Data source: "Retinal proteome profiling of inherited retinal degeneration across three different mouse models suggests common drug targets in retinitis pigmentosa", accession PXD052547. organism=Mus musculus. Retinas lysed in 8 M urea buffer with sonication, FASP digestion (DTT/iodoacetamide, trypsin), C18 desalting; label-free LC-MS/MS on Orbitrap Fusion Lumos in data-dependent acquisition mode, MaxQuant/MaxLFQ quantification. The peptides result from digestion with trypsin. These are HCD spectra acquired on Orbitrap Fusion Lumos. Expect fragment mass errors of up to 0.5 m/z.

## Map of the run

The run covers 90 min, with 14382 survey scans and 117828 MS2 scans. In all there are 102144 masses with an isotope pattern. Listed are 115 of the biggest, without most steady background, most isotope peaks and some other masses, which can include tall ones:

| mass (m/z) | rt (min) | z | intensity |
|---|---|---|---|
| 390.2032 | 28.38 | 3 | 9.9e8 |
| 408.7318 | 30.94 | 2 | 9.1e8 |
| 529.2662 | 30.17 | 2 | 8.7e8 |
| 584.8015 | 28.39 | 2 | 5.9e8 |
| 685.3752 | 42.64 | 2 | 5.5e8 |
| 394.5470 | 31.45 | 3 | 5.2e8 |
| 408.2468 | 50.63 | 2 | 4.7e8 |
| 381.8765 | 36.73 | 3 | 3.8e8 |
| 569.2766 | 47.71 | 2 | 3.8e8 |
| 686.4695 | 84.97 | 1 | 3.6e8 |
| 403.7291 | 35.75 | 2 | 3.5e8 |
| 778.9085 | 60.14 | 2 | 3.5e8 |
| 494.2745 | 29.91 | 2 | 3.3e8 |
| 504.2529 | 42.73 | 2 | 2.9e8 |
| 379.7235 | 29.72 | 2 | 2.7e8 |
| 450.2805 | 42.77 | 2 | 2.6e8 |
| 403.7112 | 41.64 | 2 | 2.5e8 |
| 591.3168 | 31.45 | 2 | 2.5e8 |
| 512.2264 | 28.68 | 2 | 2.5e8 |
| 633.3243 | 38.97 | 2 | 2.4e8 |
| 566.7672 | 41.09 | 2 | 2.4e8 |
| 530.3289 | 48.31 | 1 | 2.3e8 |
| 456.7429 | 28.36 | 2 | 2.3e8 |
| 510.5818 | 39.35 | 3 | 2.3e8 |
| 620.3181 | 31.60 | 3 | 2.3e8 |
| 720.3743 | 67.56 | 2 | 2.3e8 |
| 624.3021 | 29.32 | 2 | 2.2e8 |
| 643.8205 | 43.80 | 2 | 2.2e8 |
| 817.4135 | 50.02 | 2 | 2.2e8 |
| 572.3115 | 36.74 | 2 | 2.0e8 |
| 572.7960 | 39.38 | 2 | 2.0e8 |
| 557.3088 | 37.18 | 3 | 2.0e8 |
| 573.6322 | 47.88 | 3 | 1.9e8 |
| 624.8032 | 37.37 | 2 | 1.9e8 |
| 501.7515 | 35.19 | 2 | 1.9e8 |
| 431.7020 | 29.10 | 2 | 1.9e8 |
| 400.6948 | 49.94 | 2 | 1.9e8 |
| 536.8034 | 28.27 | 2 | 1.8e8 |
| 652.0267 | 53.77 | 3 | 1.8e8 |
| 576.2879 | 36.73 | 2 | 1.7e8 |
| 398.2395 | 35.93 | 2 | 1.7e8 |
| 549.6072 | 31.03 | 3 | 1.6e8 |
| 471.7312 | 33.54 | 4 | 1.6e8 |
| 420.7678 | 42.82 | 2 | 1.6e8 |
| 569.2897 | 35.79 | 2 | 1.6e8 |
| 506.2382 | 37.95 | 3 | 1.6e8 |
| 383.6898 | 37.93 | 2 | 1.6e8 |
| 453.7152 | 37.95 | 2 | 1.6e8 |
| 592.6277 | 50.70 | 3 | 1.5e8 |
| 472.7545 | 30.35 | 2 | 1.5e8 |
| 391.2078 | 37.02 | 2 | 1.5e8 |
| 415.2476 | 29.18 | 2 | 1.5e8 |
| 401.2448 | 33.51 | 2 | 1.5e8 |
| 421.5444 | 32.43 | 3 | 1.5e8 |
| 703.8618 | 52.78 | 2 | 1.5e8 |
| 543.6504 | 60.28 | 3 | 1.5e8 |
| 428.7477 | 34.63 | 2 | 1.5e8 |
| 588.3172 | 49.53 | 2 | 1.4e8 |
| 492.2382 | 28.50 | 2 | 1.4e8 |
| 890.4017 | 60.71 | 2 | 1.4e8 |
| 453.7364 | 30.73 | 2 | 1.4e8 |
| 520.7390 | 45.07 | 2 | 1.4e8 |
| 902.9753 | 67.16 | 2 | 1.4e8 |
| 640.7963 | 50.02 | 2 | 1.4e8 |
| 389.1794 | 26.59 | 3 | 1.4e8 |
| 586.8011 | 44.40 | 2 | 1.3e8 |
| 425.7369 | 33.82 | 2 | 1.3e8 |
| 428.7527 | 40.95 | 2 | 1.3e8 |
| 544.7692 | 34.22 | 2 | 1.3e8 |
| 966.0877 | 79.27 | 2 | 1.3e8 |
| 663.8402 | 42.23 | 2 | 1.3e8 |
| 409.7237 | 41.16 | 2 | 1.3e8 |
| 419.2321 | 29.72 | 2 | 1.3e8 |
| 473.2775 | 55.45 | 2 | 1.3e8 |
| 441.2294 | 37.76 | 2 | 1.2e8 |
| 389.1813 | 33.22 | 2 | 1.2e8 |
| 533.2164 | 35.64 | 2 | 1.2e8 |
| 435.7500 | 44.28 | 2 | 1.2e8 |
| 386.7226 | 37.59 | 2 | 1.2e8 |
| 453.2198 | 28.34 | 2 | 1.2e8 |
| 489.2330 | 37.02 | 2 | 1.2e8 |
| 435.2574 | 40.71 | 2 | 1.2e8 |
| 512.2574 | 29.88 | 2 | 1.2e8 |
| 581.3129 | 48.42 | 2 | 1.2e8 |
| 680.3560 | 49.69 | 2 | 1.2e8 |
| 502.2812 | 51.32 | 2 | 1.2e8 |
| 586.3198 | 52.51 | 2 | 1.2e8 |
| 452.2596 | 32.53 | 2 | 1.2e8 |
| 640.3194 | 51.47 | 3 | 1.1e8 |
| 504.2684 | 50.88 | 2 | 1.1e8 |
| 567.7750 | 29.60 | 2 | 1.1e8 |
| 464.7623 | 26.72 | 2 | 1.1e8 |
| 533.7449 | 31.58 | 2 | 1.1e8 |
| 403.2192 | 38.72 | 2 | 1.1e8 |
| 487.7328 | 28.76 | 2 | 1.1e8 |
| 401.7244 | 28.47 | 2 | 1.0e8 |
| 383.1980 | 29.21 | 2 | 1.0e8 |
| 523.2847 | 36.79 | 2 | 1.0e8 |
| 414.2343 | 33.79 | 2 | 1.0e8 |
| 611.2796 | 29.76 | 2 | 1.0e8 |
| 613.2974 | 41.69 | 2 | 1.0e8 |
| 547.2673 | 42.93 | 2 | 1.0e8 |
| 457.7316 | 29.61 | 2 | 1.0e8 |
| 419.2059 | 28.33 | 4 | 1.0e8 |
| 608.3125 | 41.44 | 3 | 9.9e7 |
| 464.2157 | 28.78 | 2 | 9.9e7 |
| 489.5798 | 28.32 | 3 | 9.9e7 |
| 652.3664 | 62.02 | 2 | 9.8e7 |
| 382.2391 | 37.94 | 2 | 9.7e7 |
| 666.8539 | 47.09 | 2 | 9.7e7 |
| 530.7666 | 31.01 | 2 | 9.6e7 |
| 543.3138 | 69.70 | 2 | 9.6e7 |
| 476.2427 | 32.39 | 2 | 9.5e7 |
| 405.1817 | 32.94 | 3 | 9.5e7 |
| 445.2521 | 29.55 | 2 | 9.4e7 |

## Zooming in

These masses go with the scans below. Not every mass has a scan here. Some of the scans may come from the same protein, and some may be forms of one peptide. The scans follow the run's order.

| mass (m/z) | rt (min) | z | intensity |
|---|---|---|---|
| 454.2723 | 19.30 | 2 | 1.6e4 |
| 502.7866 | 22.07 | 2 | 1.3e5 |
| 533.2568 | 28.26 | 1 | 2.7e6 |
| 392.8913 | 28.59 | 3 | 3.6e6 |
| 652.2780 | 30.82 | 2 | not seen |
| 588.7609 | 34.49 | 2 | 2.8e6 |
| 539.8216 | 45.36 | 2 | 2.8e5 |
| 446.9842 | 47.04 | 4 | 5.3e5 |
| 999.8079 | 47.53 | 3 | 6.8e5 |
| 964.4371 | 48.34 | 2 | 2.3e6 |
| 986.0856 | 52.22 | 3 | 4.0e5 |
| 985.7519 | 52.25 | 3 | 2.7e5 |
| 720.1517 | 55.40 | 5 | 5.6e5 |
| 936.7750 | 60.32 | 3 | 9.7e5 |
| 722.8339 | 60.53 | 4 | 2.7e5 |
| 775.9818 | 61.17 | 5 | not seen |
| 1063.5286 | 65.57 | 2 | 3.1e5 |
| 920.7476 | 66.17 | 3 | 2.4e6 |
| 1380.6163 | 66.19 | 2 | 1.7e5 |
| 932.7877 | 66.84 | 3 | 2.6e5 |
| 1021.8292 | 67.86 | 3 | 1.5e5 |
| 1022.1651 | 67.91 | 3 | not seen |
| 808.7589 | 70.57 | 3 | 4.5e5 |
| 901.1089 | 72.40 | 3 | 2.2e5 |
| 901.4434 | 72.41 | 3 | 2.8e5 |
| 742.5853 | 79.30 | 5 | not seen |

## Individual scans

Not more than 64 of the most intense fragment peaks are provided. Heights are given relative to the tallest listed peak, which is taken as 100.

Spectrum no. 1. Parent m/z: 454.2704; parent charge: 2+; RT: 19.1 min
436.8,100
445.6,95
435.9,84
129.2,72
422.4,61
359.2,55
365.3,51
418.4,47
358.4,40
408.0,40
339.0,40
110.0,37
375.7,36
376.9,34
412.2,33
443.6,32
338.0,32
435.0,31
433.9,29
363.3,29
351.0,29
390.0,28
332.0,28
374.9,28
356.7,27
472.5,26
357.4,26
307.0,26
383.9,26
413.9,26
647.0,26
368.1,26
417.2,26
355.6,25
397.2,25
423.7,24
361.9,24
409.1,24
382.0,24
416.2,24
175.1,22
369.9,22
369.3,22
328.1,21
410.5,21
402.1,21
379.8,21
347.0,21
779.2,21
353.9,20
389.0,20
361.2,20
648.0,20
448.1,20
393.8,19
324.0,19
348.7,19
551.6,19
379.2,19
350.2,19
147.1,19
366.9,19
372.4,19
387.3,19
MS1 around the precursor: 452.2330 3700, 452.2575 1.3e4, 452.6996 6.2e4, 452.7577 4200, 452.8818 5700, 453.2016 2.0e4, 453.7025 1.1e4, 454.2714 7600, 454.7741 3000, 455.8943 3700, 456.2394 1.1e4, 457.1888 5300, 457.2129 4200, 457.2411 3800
Fragment assignments: -
ID: no confident match

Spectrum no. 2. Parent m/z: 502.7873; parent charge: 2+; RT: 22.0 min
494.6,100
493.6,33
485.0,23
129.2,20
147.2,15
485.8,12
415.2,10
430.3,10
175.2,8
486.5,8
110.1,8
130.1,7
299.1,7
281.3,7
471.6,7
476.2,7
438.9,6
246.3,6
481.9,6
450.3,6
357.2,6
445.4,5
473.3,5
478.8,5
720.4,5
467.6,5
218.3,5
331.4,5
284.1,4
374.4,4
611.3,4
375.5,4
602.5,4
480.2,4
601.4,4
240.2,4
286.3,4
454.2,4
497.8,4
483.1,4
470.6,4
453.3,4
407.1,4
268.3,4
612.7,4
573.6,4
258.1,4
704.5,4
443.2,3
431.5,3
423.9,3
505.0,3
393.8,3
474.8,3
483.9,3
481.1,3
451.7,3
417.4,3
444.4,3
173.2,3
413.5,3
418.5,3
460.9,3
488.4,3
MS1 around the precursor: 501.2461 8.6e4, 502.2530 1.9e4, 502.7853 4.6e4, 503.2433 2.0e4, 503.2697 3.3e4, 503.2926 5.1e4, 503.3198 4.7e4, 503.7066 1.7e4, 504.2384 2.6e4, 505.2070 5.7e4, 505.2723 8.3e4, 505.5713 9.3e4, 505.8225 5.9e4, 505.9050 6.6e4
Fragment assignments:
494.6	p-17^2
493.6	p-18^2
129.2	y1-18
147.2	y1
110.1	imm. H
284.1	y2
611.3	y5
240.2	b2-17
ID: QQHTLLHK
Confidence in the match: more likely than not, 65%
Other candidates: IGNKM[+15.9949]AKAR (less likely, 15%); something unlisted (less likely, 20%)
The fragments do not clearly separate these candidates.

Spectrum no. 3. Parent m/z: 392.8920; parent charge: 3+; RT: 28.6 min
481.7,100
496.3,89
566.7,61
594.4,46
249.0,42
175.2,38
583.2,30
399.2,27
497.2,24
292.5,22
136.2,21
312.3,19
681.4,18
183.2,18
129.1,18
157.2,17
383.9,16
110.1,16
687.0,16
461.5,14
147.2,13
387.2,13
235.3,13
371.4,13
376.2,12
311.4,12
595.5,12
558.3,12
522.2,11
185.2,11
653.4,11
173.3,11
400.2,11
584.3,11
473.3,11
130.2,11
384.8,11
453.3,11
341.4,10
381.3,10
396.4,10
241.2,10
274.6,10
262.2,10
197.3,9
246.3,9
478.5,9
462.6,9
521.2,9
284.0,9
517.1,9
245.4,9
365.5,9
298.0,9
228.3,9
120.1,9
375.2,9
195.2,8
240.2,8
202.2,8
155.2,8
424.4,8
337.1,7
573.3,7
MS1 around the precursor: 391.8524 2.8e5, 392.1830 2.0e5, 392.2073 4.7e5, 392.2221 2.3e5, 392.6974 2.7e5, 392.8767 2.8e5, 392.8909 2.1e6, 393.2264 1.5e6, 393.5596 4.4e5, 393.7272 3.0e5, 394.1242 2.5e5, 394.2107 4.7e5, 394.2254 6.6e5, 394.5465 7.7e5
Fragment assignments:
496.3	y4
594.4	b6
249.0	y4^2
175.2	y1
583.2	y5
399.2	y3
497.2	y4+i
312.3	y2
681.4	b7
129.1	a1
110.1	imm. H
387.2	p-18^3
595.5	b6+i
584.3	y5+i
341.4	b7^2
241.2	b5^2
298.0	b6^2
424.4	b4
ID: RPGIGLSPSHR
Confidence in the match: almost certain, 99%

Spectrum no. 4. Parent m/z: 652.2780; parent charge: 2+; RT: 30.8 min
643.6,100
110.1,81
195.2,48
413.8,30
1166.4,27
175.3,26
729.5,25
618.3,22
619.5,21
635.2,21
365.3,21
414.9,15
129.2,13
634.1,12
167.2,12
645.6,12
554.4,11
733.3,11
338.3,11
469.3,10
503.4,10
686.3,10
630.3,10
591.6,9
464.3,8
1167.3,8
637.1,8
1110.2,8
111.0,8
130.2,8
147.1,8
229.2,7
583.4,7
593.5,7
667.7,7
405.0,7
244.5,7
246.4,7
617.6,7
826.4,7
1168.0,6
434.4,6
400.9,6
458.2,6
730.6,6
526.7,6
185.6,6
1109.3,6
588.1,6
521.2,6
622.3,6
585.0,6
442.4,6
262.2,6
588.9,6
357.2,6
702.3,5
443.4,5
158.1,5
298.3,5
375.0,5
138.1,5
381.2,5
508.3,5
Fragment assignments:
643.6	p-18^2
195.2	b2
1166.4	y10
175.3	y1
618.3	y5
167.2	a2
733.3	y6
686.3	b6
1167.3	y10+i
229.2	y2-17
246.4	y2
458.2	y4
442.4	b4
158.1	y1-17
ID: HGSC[+57.0215]EDC[+57.0215]VLAR
Confidence in the match: almost certain, 99%

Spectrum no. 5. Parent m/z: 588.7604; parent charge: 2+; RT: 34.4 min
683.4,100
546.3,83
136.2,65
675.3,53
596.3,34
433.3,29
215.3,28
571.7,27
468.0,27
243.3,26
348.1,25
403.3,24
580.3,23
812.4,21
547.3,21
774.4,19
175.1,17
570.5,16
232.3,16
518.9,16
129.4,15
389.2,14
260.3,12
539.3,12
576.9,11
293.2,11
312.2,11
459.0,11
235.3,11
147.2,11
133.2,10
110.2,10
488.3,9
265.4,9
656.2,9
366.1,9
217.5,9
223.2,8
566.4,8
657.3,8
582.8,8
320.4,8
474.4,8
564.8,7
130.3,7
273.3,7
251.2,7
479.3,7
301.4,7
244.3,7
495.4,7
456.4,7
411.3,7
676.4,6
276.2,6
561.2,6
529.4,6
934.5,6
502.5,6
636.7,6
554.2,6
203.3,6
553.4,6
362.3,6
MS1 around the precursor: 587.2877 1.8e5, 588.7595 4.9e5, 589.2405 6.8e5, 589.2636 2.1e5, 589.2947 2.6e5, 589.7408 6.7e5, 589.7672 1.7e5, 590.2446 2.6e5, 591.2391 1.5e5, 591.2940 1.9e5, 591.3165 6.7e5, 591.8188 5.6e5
Fragment assignments:
546.3	y4
675.3	y5
468.0	y7^2
243.3	b2
403.3	b3
547.3	y4+i
774.4	y6
175.1	y1
676.4	y5+i
529.4	y4-17
934.5	y7
ID: LEC[+57.0215]VEPNC[+57.0215]R
Confidence in the match: more likely than not, 80%
Other candidates: something unlisted (less likely, 20%)

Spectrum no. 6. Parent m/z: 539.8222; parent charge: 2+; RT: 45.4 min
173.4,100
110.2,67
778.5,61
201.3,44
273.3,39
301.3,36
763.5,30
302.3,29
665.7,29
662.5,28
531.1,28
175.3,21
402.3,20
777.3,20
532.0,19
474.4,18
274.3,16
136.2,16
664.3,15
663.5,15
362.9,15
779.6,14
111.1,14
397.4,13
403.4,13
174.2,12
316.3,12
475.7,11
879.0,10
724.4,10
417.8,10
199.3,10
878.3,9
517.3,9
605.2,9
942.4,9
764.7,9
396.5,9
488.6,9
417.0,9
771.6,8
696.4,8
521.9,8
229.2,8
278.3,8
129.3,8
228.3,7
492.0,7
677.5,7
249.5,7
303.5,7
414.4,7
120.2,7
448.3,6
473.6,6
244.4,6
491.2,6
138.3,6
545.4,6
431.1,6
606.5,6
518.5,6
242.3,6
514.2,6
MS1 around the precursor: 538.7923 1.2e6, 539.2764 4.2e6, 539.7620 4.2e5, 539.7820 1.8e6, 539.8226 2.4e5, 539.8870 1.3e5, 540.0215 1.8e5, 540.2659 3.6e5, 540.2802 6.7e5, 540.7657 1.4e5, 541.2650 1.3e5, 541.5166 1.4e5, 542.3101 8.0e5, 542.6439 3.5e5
Fragment assignments:
110.2	imm. H
662.5	b6
531.1	p-18^2
175.3	y1
474.4	y4 or b4-18
663.5	b6+i
362.9	y6^2
724.4	y6
242.3	b2
ID: LQLHLGEIR
Confidence in the match: more likely than not, 75%
Other candidates: KYRITIER (less likely, 10%); something unlisted (less likely, 15%)
The fragments do not clearly separate these candidates.

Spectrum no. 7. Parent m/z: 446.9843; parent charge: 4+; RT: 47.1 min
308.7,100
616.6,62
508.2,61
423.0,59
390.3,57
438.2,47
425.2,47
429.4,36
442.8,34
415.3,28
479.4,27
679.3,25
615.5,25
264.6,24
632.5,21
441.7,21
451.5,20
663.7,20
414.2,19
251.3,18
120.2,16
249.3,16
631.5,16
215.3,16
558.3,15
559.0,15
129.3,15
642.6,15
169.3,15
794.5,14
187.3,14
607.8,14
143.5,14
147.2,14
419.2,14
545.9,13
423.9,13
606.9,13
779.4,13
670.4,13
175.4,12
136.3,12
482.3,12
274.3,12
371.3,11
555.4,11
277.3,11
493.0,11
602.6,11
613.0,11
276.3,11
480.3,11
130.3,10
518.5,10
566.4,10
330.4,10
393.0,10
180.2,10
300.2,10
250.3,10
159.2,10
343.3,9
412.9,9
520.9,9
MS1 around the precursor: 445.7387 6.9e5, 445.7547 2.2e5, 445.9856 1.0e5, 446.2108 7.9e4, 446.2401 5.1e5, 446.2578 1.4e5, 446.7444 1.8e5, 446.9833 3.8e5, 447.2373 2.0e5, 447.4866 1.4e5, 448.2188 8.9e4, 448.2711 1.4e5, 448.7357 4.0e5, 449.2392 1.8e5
Fragment assignments:
308.7	y5^2
616.6	y5
429.4	y7^2
442.8	p-18^4
679.3	y11^2
615.5	y10^2
559.0	y9^2
371.3	b3
343.3	a3
ID: QLEGQLEEKNQELAR
Confidence in the match: about even, 60%
Other candidates: something unlisted (about even, 40%)

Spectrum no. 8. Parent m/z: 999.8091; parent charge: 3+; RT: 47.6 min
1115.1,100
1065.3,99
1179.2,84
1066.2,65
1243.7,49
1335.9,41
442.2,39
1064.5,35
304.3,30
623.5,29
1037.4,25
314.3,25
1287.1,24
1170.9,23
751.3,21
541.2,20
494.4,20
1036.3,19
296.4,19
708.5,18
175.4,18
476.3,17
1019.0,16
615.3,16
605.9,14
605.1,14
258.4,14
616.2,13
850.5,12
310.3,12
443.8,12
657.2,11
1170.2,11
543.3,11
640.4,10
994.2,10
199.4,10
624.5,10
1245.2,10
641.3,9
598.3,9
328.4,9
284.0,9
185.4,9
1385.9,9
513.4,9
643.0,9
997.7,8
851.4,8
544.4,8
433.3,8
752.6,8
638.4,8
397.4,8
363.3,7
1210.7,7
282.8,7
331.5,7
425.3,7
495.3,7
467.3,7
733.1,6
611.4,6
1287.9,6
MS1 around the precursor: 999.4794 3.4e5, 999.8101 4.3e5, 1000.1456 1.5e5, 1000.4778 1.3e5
Fragment assignments: -
ID: no peptide assigned

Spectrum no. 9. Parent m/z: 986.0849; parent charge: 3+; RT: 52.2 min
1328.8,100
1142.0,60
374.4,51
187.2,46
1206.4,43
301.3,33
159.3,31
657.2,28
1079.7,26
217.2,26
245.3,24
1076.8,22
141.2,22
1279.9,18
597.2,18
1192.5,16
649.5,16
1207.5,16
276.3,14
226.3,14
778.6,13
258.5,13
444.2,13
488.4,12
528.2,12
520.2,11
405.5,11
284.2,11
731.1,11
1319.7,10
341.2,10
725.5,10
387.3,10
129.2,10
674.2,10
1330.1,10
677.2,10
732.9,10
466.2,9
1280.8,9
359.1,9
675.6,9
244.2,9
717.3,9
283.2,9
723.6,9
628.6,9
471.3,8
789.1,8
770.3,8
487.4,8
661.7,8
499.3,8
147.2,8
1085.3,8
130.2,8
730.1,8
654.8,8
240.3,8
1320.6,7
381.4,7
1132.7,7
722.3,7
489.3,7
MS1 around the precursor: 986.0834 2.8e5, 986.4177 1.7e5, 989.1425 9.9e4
Fragment assignments:
1328.8	y22^2
1142.0	y19^2
187.2	b2
1206.4	y20^2
301.3	b3
159.3	a2
1079.7	y9
1076.8	y18-18^2
1192.5	y10
649.5	y5
276.3	y2
778.6	y6
520.2	y4
405.5	y3
284.2	b3-17
725.5	y12^2
387.3	y3-18
129.2	y1-18
283.2	b3-18
147.2	y1
381.4	b4-17
ID: GENPFEIQDHPQDQ[+0.9840]QIEGDEEDEEK
Confidence in the match: less likely, 30%
Other candidates: GENPFEIQDHPQ[+0.9840]DQQIEGDEEDEEK (less likely, 30%); GENPFEIQ[+0.9840]DHPQDQQIEGDEEDEEK (less likely, 25%); GENPFEIQDHPQDQQ[+0.9840]IEGDEEDEEK (less likely, 10%)
Same sequence; the site is what is uncertain.

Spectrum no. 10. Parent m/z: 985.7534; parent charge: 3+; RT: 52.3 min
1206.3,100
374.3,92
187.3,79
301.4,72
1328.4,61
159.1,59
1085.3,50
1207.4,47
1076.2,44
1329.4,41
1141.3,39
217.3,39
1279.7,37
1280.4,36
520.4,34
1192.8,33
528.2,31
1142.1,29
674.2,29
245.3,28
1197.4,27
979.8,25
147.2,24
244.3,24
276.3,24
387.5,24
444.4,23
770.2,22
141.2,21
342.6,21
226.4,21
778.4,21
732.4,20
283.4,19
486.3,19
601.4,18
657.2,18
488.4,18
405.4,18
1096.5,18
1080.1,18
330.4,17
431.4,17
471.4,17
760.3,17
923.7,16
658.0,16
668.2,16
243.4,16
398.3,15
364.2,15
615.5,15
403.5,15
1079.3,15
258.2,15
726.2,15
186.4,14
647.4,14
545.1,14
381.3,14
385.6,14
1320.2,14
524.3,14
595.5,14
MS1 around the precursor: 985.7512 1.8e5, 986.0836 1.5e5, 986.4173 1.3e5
Fragment assignments:
1206.3	y20^2
187.3	b2
301.4	b3
1328.4	y22^2
159.1	a2
1085.3	y18^2
1279.7	y21^2
520.4	y4
1192.8	y10
147.2	y1
276.3	y2
778.4	y6
405.4	y3
398.3	b4
258.2	y2-18
381.3	b4-17
ID: GENPFEIQDHPQDQQIEGDEEDEEK
Confidence in the match: almost certain, 99%

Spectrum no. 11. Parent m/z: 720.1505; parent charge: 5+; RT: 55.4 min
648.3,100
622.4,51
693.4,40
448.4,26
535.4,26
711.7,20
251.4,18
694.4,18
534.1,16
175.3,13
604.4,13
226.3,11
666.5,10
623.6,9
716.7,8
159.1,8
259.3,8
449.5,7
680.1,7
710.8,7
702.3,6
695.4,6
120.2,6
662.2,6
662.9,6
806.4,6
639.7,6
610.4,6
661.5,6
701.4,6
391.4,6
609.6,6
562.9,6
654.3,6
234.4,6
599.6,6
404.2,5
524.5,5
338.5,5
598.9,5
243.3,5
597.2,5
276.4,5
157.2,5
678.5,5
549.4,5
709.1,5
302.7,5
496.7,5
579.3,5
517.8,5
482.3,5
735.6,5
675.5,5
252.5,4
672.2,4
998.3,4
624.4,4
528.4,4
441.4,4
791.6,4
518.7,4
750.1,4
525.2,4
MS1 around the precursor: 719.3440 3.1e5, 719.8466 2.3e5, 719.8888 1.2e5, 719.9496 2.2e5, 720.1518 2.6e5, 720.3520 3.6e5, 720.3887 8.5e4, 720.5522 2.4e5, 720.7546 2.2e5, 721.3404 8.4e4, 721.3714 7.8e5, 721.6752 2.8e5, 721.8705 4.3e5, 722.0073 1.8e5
Fragment assignments:
622.4	y6
693.4	y7
448.4	y4
535.4	y5
251.4	b2
694.4	y7+i
175.3	y1
604.4	y6-18
623.6	y6+i
716.7	p-18^5
159.1	imm. W
449.5	y4+i
120.2	imm. F
391.4	y3
243.3	b4^2
675.5	y7-18
ID: LHSFESHKDEIFQVQWSPHNETILASSGTDR with an M+1 precursor
Confidence in the match: more likely than not, 65%
Other candidates: LHSFESHKDEIFQVQWSPHN[+0.9840]ETILASSGTDR (less likely, 15%); something unlisted (less likely, 20%)
Deamidation and a 13C precursor both add about 1 Da.

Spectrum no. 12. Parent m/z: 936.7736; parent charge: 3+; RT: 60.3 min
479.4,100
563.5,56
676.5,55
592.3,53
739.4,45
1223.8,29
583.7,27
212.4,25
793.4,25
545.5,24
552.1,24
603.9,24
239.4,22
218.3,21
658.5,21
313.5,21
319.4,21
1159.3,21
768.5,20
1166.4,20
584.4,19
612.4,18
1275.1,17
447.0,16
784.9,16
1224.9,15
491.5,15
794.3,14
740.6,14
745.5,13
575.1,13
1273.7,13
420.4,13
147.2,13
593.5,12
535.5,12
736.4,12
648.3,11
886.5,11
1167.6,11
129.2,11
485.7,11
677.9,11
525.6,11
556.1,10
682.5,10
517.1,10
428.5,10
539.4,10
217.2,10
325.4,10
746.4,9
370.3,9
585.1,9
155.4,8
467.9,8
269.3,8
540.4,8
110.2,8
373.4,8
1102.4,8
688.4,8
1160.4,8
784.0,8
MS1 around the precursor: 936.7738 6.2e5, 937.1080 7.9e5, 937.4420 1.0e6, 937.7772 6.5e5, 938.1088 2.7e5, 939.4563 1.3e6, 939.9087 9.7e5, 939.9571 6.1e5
Fragment assignments:
479.4	y4
563.5	b6
676.5	b7
592.3	y5
739.4	y6
1223.8	b13
545.5	b6-18
239.4	b2
218.3	y2
658.5	b7-18
319.4	y3
768.5	b16^2
612.4	b13^2
1224.9	b13+i
491.5	b10^2
740.6	y6+i
745.5	b8-18
147.2	y1
593.5	y5+i
535.5	a6
886.5	y7
129.2	y1-18
784.0	y14-18^2
ID: HTGPGILSM[+15.9949]ANAGPNTNGSQFFIC[+57.0215]TAK with an M+1 precursor
Confidence in the match: highly likely, 90%

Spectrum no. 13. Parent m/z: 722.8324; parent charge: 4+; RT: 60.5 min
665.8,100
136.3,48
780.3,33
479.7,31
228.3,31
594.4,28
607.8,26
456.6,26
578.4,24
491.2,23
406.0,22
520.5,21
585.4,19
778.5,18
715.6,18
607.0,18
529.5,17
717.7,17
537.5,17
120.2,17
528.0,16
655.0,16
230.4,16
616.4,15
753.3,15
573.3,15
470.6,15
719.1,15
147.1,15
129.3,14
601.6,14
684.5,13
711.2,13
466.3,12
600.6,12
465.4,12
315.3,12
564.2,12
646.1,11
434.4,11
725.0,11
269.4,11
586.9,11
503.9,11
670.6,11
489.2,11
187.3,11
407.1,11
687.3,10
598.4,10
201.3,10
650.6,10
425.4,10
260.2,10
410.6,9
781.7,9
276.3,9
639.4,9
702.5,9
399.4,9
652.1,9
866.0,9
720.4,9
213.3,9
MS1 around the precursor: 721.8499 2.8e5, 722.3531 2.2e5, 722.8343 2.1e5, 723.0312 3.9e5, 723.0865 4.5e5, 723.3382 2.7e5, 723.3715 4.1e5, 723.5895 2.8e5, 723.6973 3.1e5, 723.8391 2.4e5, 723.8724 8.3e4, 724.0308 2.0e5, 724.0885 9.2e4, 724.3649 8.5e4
Fragment assignments:
665.8	y6
136.3	imm. Y
780.3	y7
479.7	b8^2
594.4	y5
406.0	b7^2
520.5	b5-17 or y4-17
537.5	y4 or b5
120.2	imm. F
753.3	b13^2
147.1	y1
129.3	y1-18
269.4	b5^2 or y4^2
650.6	b6
260.2	y2
ID: KAHLSIC[+57.0215]FPDYDGPNTYEDAGNYIK
Confidence in the match: almost certain, 99%

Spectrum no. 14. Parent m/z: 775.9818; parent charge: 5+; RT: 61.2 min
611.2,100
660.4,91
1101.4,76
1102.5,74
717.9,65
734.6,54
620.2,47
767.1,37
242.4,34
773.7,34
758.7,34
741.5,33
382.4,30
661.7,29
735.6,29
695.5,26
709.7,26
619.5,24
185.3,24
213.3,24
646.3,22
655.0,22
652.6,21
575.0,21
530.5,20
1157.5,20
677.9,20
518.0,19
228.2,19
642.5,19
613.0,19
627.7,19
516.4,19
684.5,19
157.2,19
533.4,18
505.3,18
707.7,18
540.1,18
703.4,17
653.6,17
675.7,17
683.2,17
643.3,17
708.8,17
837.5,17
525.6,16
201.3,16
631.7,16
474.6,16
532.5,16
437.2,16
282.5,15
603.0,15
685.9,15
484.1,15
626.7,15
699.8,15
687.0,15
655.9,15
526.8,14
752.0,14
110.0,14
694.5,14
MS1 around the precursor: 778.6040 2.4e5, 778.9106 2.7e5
Fragment assignments:
611.2	b13^2
660.4	b14^2
1101.4	y21^2
734.6	y21^3
695.5	y13^2
185.3	b2 or b4^2
157.2	a2
683.2	y7
837.5	y9
110.0	imm. H
ID: SPSPTVHASSTPAVNIQPDIAGGWDWHTKPGGFGMGSK with an M+1 precursor
Confidence in the match: about even, 60%
Other candidates: SPSPTVHASSTPAVN[+0.9840]IQPDIAGGWDWHTKPGGFGMGSK (less likely, 10%); something unlisted (less likely, 30%)
Deamidation and a 13C precursor both add about 1 Da.

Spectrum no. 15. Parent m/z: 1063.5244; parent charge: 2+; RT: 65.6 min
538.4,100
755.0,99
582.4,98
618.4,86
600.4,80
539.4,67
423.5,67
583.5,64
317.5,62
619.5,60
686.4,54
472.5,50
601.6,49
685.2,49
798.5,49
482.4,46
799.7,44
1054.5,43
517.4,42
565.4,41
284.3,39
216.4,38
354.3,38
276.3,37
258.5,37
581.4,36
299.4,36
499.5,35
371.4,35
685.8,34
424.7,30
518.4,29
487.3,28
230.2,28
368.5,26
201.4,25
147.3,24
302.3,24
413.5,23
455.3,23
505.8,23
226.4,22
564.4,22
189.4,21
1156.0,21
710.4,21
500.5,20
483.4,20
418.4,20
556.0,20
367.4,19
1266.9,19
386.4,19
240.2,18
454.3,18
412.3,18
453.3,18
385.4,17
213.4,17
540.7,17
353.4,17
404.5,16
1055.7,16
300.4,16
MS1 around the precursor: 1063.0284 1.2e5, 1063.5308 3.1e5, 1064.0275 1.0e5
Fragment assignments:
538.4	y4
618.4	b6
600.4	b6-18
423.5	y3
798.5	y6
1054.5	p-18^2
517.4	b5
284.3	b3-18
276.3	y2
371.4	b4-18
147.3	y1
302.3	b3
ID: LSTSQTPQQQVELFDFEK with an M+1 precursor
Confidence in the match: about even, 55%
Other candidates: LSTSQTPQQQ[+0.9840]VELFDFEK (less likely, 20%); LSTSQTPQQ[+0.9840]QVELFDFEK (less likely, 5%); something unlisted (less likely, 20%)

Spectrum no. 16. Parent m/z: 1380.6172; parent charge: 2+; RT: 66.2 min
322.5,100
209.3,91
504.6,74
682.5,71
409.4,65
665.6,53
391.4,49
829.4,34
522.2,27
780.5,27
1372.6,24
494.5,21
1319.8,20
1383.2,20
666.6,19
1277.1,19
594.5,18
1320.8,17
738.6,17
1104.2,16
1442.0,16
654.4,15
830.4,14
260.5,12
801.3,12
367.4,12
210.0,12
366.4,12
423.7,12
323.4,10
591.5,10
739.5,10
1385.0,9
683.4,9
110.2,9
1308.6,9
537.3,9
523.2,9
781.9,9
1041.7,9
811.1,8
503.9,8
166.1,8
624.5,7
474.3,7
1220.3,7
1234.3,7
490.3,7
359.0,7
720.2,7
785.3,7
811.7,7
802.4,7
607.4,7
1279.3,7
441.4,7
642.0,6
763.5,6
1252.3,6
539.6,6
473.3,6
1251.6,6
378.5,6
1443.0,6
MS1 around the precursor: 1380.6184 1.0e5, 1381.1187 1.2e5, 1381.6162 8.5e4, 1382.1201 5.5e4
Against scan 13, this peptide measures about 128.08 Da lighter. Shared peaks include that scan's y2, y5, y6 and y7. Shifted by that mass: that scan's b6 to 522.2 (b5 here).
Fragment assignments:
322.5	b3
209.3	b2
504.6	b5-18
682.5	b6
409.4	b4
665.6	y6
391.4	b4-18
829.4	b7
522.2	b5
780.5	y7
494.5	a5
1319.8	b11
666.6	y6+i
594.5	y5
1320.8	b11+i
1442.0	y13
654.4	a6
830.4	b7+i
260.5	y2
1385.0	y12
683.4	b6+i
110.2	imm. H
537.3	y4
523.2	b5+i
1041.7	b9
1220.3	y21^2
811.7	b7-18
763.5	y7-17
1443.0	y13+i
ID: AHLSIC[+57.0215]FPDYDGPNTYEDAGNYIK
Confidence in the match: almost certain, 99%

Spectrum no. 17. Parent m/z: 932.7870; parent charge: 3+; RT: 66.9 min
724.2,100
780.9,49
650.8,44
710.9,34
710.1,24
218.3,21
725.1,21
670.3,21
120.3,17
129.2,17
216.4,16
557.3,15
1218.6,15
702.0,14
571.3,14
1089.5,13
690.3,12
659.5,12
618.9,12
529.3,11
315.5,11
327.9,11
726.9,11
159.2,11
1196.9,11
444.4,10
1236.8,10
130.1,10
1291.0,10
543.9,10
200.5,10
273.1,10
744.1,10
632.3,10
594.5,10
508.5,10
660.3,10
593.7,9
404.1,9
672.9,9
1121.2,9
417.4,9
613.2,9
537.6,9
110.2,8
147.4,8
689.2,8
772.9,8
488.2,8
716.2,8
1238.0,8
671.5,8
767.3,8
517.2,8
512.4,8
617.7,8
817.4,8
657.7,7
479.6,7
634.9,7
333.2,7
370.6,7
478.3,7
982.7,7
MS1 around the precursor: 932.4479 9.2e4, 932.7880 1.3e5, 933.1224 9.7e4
Fragment assignments:
724.2	b13^2
780.9	b14^2
650.8	b12^2
710.1	y19^3
218.3	y2
670.3	b7
120.3	imm. F
129.2	y1-18
557.3	b6
1218.6	y12-18
1089.5	y11
618.9	y12^2
159.2	imm. W
1236.8	y12
632.3	y5
593.7	b11^2
404.1	y3
110.2	imm. H
147.4	y1
689.2	y6
1238.0	y12+i
517.2	y10^2
ID: SGAFGHLFRPDN[+0.9840]FIFGQSGAGNNWAK
Confidence in the match: more likely than not, 65%
Other candidates: SGAFGHLFRPDNFIFGQSGAGNNWAK with an M+1 precursor (less likely, 20%); something unlisted (less likely, 15%)

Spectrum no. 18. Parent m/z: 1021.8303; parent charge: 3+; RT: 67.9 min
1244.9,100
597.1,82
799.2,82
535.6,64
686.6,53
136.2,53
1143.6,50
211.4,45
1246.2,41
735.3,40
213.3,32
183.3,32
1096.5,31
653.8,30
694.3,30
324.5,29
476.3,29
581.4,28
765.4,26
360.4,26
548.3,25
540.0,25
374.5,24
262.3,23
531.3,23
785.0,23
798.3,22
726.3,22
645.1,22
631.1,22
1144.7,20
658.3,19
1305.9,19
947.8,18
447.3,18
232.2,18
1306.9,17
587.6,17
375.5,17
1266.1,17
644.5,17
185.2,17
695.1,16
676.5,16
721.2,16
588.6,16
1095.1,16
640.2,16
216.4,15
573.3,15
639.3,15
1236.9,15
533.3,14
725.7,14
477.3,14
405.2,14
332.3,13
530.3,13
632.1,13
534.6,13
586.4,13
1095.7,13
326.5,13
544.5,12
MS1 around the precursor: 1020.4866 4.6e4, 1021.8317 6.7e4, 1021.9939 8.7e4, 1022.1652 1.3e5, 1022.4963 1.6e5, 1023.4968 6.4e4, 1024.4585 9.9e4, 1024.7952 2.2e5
Fragment assignments:
597.1	b11^2
535.6	y4
136.2	imm. Y
735.3	b13^2
653.8	b12^2
694.3	b6
581.4	b5
765.4	b7
548.3	b10^2
262.3	y2
1305.9	b12 or y23^2
695.1	b6+i
676.5	b6-18
1095.7	b10
ID: THTLQLANTDPLYPDFSTTANNIC[+57.0215]IDK
Confidence in the match: almost certain, 99%

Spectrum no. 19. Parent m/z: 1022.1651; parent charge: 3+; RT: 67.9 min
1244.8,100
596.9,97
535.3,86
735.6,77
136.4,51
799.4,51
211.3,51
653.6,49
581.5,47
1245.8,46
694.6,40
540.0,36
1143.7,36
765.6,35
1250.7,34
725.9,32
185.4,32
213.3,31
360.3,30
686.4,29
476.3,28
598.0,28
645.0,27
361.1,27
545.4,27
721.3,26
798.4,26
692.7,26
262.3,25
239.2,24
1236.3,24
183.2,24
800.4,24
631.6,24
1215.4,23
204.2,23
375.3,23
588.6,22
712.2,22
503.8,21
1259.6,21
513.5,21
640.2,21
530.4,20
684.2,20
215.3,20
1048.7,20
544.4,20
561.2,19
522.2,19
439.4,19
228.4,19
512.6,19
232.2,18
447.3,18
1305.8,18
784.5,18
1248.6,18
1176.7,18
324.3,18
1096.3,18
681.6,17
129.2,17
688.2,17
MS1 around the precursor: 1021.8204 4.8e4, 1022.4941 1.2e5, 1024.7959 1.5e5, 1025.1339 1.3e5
Fragment assignments:
596.9	b11^2
535.3	y4
136.4	imm. Y
211.3	a2
653.6	b12^2
581.5	b5
694.6	b6
765.6	b7
798.4	y14^2
692.7	y12^2
262.3	y2
239.2	b2
375.3	y3
1048.7	y9
1305.8	b12
1176.7	y21-18^2
129.2	y1-18
ID: THTLQLANTDPLYPDFSTTANNIC[+57.0215]IDK with an M+1 precursor
Confidence in the match: highly likely, 85%
Other candidates: something unlisted (less likely, 15%)

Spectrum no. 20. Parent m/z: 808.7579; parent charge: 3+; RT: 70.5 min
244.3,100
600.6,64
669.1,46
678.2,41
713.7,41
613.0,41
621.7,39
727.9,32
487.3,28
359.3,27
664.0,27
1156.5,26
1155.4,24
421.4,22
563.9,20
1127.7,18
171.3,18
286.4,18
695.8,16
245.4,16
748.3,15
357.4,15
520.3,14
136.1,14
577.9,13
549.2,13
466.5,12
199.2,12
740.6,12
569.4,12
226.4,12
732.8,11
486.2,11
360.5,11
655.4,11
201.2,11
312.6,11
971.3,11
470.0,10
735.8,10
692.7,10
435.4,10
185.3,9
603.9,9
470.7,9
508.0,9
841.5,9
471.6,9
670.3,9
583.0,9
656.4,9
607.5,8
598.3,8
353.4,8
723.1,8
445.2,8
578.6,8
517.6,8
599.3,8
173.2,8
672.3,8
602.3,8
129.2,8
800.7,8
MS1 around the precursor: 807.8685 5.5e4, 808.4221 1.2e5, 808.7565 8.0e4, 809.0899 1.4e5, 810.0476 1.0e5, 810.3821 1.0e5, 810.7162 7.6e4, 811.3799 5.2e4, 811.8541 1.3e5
Fragment assignments:
244.3	y2
600.6	y5
669.1	b13-18^2
678.2	b13^2
713.7	y6 or y13^2
621.7	b12^2
487.3	y4
359.3	y3
421.4	y7^2 or a4
171.3	b2
286.4	b3
357.4	y6^2
136.1	imm. Y
226.4	y2-18
486.2	y8^2
841.5	y7
129.2	y1-18
ID: IGDYVQQHGGVSLVEQLLQDPK with an M+1 precursor
Confidence in the match: about even, 45%
Other candidates: IGDYVQ[+0.9840]QHGGVSLVEQLLQDPK (less likely, 20%); IGDYVQQ[+0.9840]HGGVSLVEQLLQDPK (less likely, 20%); something unlisted (less likely, 15%)

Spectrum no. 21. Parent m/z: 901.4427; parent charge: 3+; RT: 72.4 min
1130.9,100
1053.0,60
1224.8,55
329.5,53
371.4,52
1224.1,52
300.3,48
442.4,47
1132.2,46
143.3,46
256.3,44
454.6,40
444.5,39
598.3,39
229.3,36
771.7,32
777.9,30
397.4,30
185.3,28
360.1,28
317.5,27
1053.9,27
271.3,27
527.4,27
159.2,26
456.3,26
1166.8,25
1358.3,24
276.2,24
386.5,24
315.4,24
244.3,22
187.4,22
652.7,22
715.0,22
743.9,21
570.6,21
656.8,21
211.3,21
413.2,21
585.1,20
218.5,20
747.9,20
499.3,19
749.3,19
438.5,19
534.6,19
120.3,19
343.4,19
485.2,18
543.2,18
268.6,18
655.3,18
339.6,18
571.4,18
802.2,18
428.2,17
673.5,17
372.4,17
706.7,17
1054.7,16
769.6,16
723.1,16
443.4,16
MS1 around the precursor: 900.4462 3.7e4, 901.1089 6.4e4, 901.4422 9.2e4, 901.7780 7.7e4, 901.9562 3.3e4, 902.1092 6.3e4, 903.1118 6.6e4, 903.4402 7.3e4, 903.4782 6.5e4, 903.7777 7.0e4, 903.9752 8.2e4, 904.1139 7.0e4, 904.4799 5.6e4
Fragment assignments:
1130.9	y20^2
1053.0	y18^2
371.4	b4
1224.1	y22^2
442.4	b5
143.3	b2
256.3	b3
598.3	b7
317.5	y3
159.2	imm. W
1166.8	y21^2
570.6	a7
218.5	y2
499.3	b6
120.3	imm. F
343.4	a4
673.5	y6 or b13^2
372.4	b4+i
443.4	b5+i
ID: AALDAGVFQ[+0.9840]SVWVSTDHDEIENVAK
Confidence in the match: about even, 45%
Other candidates: AALDAGVFQSVWVSTDHDEIENVAK with an M+1 precursor (less likely, 35%); something unlisted (less likely, 20%)
Deamidation and a 13C precursor both add about 1 Da.

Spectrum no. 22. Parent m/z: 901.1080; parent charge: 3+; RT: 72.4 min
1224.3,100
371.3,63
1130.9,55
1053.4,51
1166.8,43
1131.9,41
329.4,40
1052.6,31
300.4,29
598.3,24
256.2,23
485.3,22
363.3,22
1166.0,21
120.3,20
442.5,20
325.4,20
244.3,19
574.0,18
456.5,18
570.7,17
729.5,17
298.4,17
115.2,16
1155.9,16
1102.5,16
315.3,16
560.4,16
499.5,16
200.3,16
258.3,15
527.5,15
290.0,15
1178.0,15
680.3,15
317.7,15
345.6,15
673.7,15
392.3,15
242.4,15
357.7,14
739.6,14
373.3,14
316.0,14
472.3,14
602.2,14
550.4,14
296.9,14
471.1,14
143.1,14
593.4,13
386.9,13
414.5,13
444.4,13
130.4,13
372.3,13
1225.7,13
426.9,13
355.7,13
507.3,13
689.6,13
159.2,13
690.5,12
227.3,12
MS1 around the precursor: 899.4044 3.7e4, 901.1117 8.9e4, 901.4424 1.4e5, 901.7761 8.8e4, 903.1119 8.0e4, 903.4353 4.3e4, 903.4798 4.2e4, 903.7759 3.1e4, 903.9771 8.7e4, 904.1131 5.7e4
Fragment assignments:
371.3	b4
1130.9	y20^2
1052.6	y18^2
598.3	b7
256.2	b3
1166.0	y21^2
120.3	imm. F
442.5	b5
115.2	a2
1102.5	y19^2
560.4	y5
143.1	b2
372.3	b4+i
ID: AALDAGVFQSVWVSTDHDEIENVAK
Confidence in the match: highly likely, 90%

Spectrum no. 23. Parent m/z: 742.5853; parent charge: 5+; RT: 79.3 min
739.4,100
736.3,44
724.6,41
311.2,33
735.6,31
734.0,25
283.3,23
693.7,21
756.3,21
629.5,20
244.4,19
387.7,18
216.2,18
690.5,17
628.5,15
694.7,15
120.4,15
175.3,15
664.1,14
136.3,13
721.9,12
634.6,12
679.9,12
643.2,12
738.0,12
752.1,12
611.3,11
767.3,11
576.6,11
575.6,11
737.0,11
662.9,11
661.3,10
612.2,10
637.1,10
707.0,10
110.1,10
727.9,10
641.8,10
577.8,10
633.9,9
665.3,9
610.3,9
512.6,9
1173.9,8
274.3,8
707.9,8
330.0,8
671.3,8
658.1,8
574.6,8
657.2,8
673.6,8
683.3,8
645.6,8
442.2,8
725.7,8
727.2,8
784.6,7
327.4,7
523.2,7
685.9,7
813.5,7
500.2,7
Fragment assignments: -
ID: no peptide assigned

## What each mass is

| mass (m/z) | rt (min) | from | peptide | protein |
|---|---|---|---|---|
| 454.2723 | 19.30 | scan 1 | unknown | - |
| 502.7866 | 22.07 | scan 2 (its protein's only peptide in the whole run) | QQHTLLHK (uncertain) | Tlcd3b, if the peptide is right (rests on one peptide) |
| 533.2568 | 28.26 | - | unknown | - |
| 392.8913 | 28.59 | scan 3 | RPGIGLSPSHR | Dnajc6 |
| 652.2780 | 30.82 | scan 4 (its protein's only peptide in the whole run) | HGSC[+57.0215]EDC[+57.0215]VLAR | Sema4d (rests on one peptide) |
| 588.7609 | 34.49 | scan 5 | LEC[+57.0215]VEPNC[+57.0215]R (uncertain) | Rpl36a, if the peptide is right |
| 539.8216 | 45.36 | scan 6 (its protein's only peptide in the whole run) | LQLHLGEIR (uncertain) | Ccdc85a, if the peptide is right (rests on one peptide) |
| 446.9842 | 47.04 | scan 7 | QLEGQLEEKNQELAR (uncertain) | a variant or close relative of Ppfia2, if the peptide is right |
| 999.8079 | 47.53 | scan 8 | unknown | - |
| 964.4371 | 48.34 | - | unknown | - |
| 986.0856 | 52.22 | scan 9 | GENPFEIQDHPQDQ[+0.9840]QIEGDEEDEEK (site uncertain) | Znf326 |
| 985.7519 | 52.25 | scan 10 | GENPFEIQDHPQDQQIEGDEEDEEK | Znf326 |
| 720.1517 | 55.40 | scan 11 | LHSFESHKDEIFQVQWSPHNETILASSGTDR with an M+1 precursor (uncertain) | Rbbp4, if the peptide is right |
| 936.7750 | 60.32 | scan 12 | HTGPGILSM[+15.9949]ANAGPNTNGSQFFIC[+57.0215]TAK with an M+1 precursor | Ppia |
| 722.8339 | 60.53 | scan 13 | KAHLSIC[+57.0215]FPDYDGPNTYEDAGNYIK | Gnat1 |
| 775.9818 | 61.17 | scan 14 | SPSPTVHASSTPAVNIQPDIAGGWDWHTKPGGFGMGSK with an M+1 precursor (uncertain) | Dnajc6, if the peptide is right |
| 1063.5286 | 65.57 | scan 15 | LSTSQTPQQQVELFDFEK with an M+1 precursor (uncertain) | Cpt1a, if the peptide is right |
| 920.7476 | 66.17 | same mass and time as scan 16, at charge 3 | AHLSIC[+57.0215]FPDYDGPNTYEDAGNYIK | Gnat1 |
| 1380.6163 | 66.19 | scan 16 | AHLSIC[+57.0215]FPDYDGPNTYEDAGNYIK | Gnat1 |
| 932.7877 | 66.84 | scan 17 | SGAFGHLFRPDN[+0.9840]FIFGQSGAGNNWAK (modification uncertain) | Tubb3 |
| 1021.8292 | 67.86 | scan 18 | THTLQLANTDPLYPDFSTTANNIC[+57.0215]IDK | Galk2 |
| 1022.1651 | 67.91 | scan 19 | THTLQLANTDPLYPDFSTTANNIC[+57.0215]IDK with an M+1 precursor | Galk2 |
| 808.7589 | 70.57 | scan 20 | IGDYVQQHGGVSLVEQLLQDPK with an M+1 precursor (modification uncertain) | Hars1 |
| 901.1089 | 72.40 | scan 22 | AALDAGVFQSVWVSTDHDEIENVAK | Cmas |
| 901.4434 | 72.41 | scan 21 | AALDAGVFQ[+0.9840]SVWVSTDHDEIENVAK (only a guess) | Cmas, if the peptide is right |
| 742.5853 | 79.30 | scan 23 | unknown | - |

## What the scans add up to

- Scans 13 and 16: 2 peptides of Guanine nucleotide-binding protein G(t) subunit alpha-1 (Gnat1, P20612). These scans cover residues 276-300 of its 350 residues.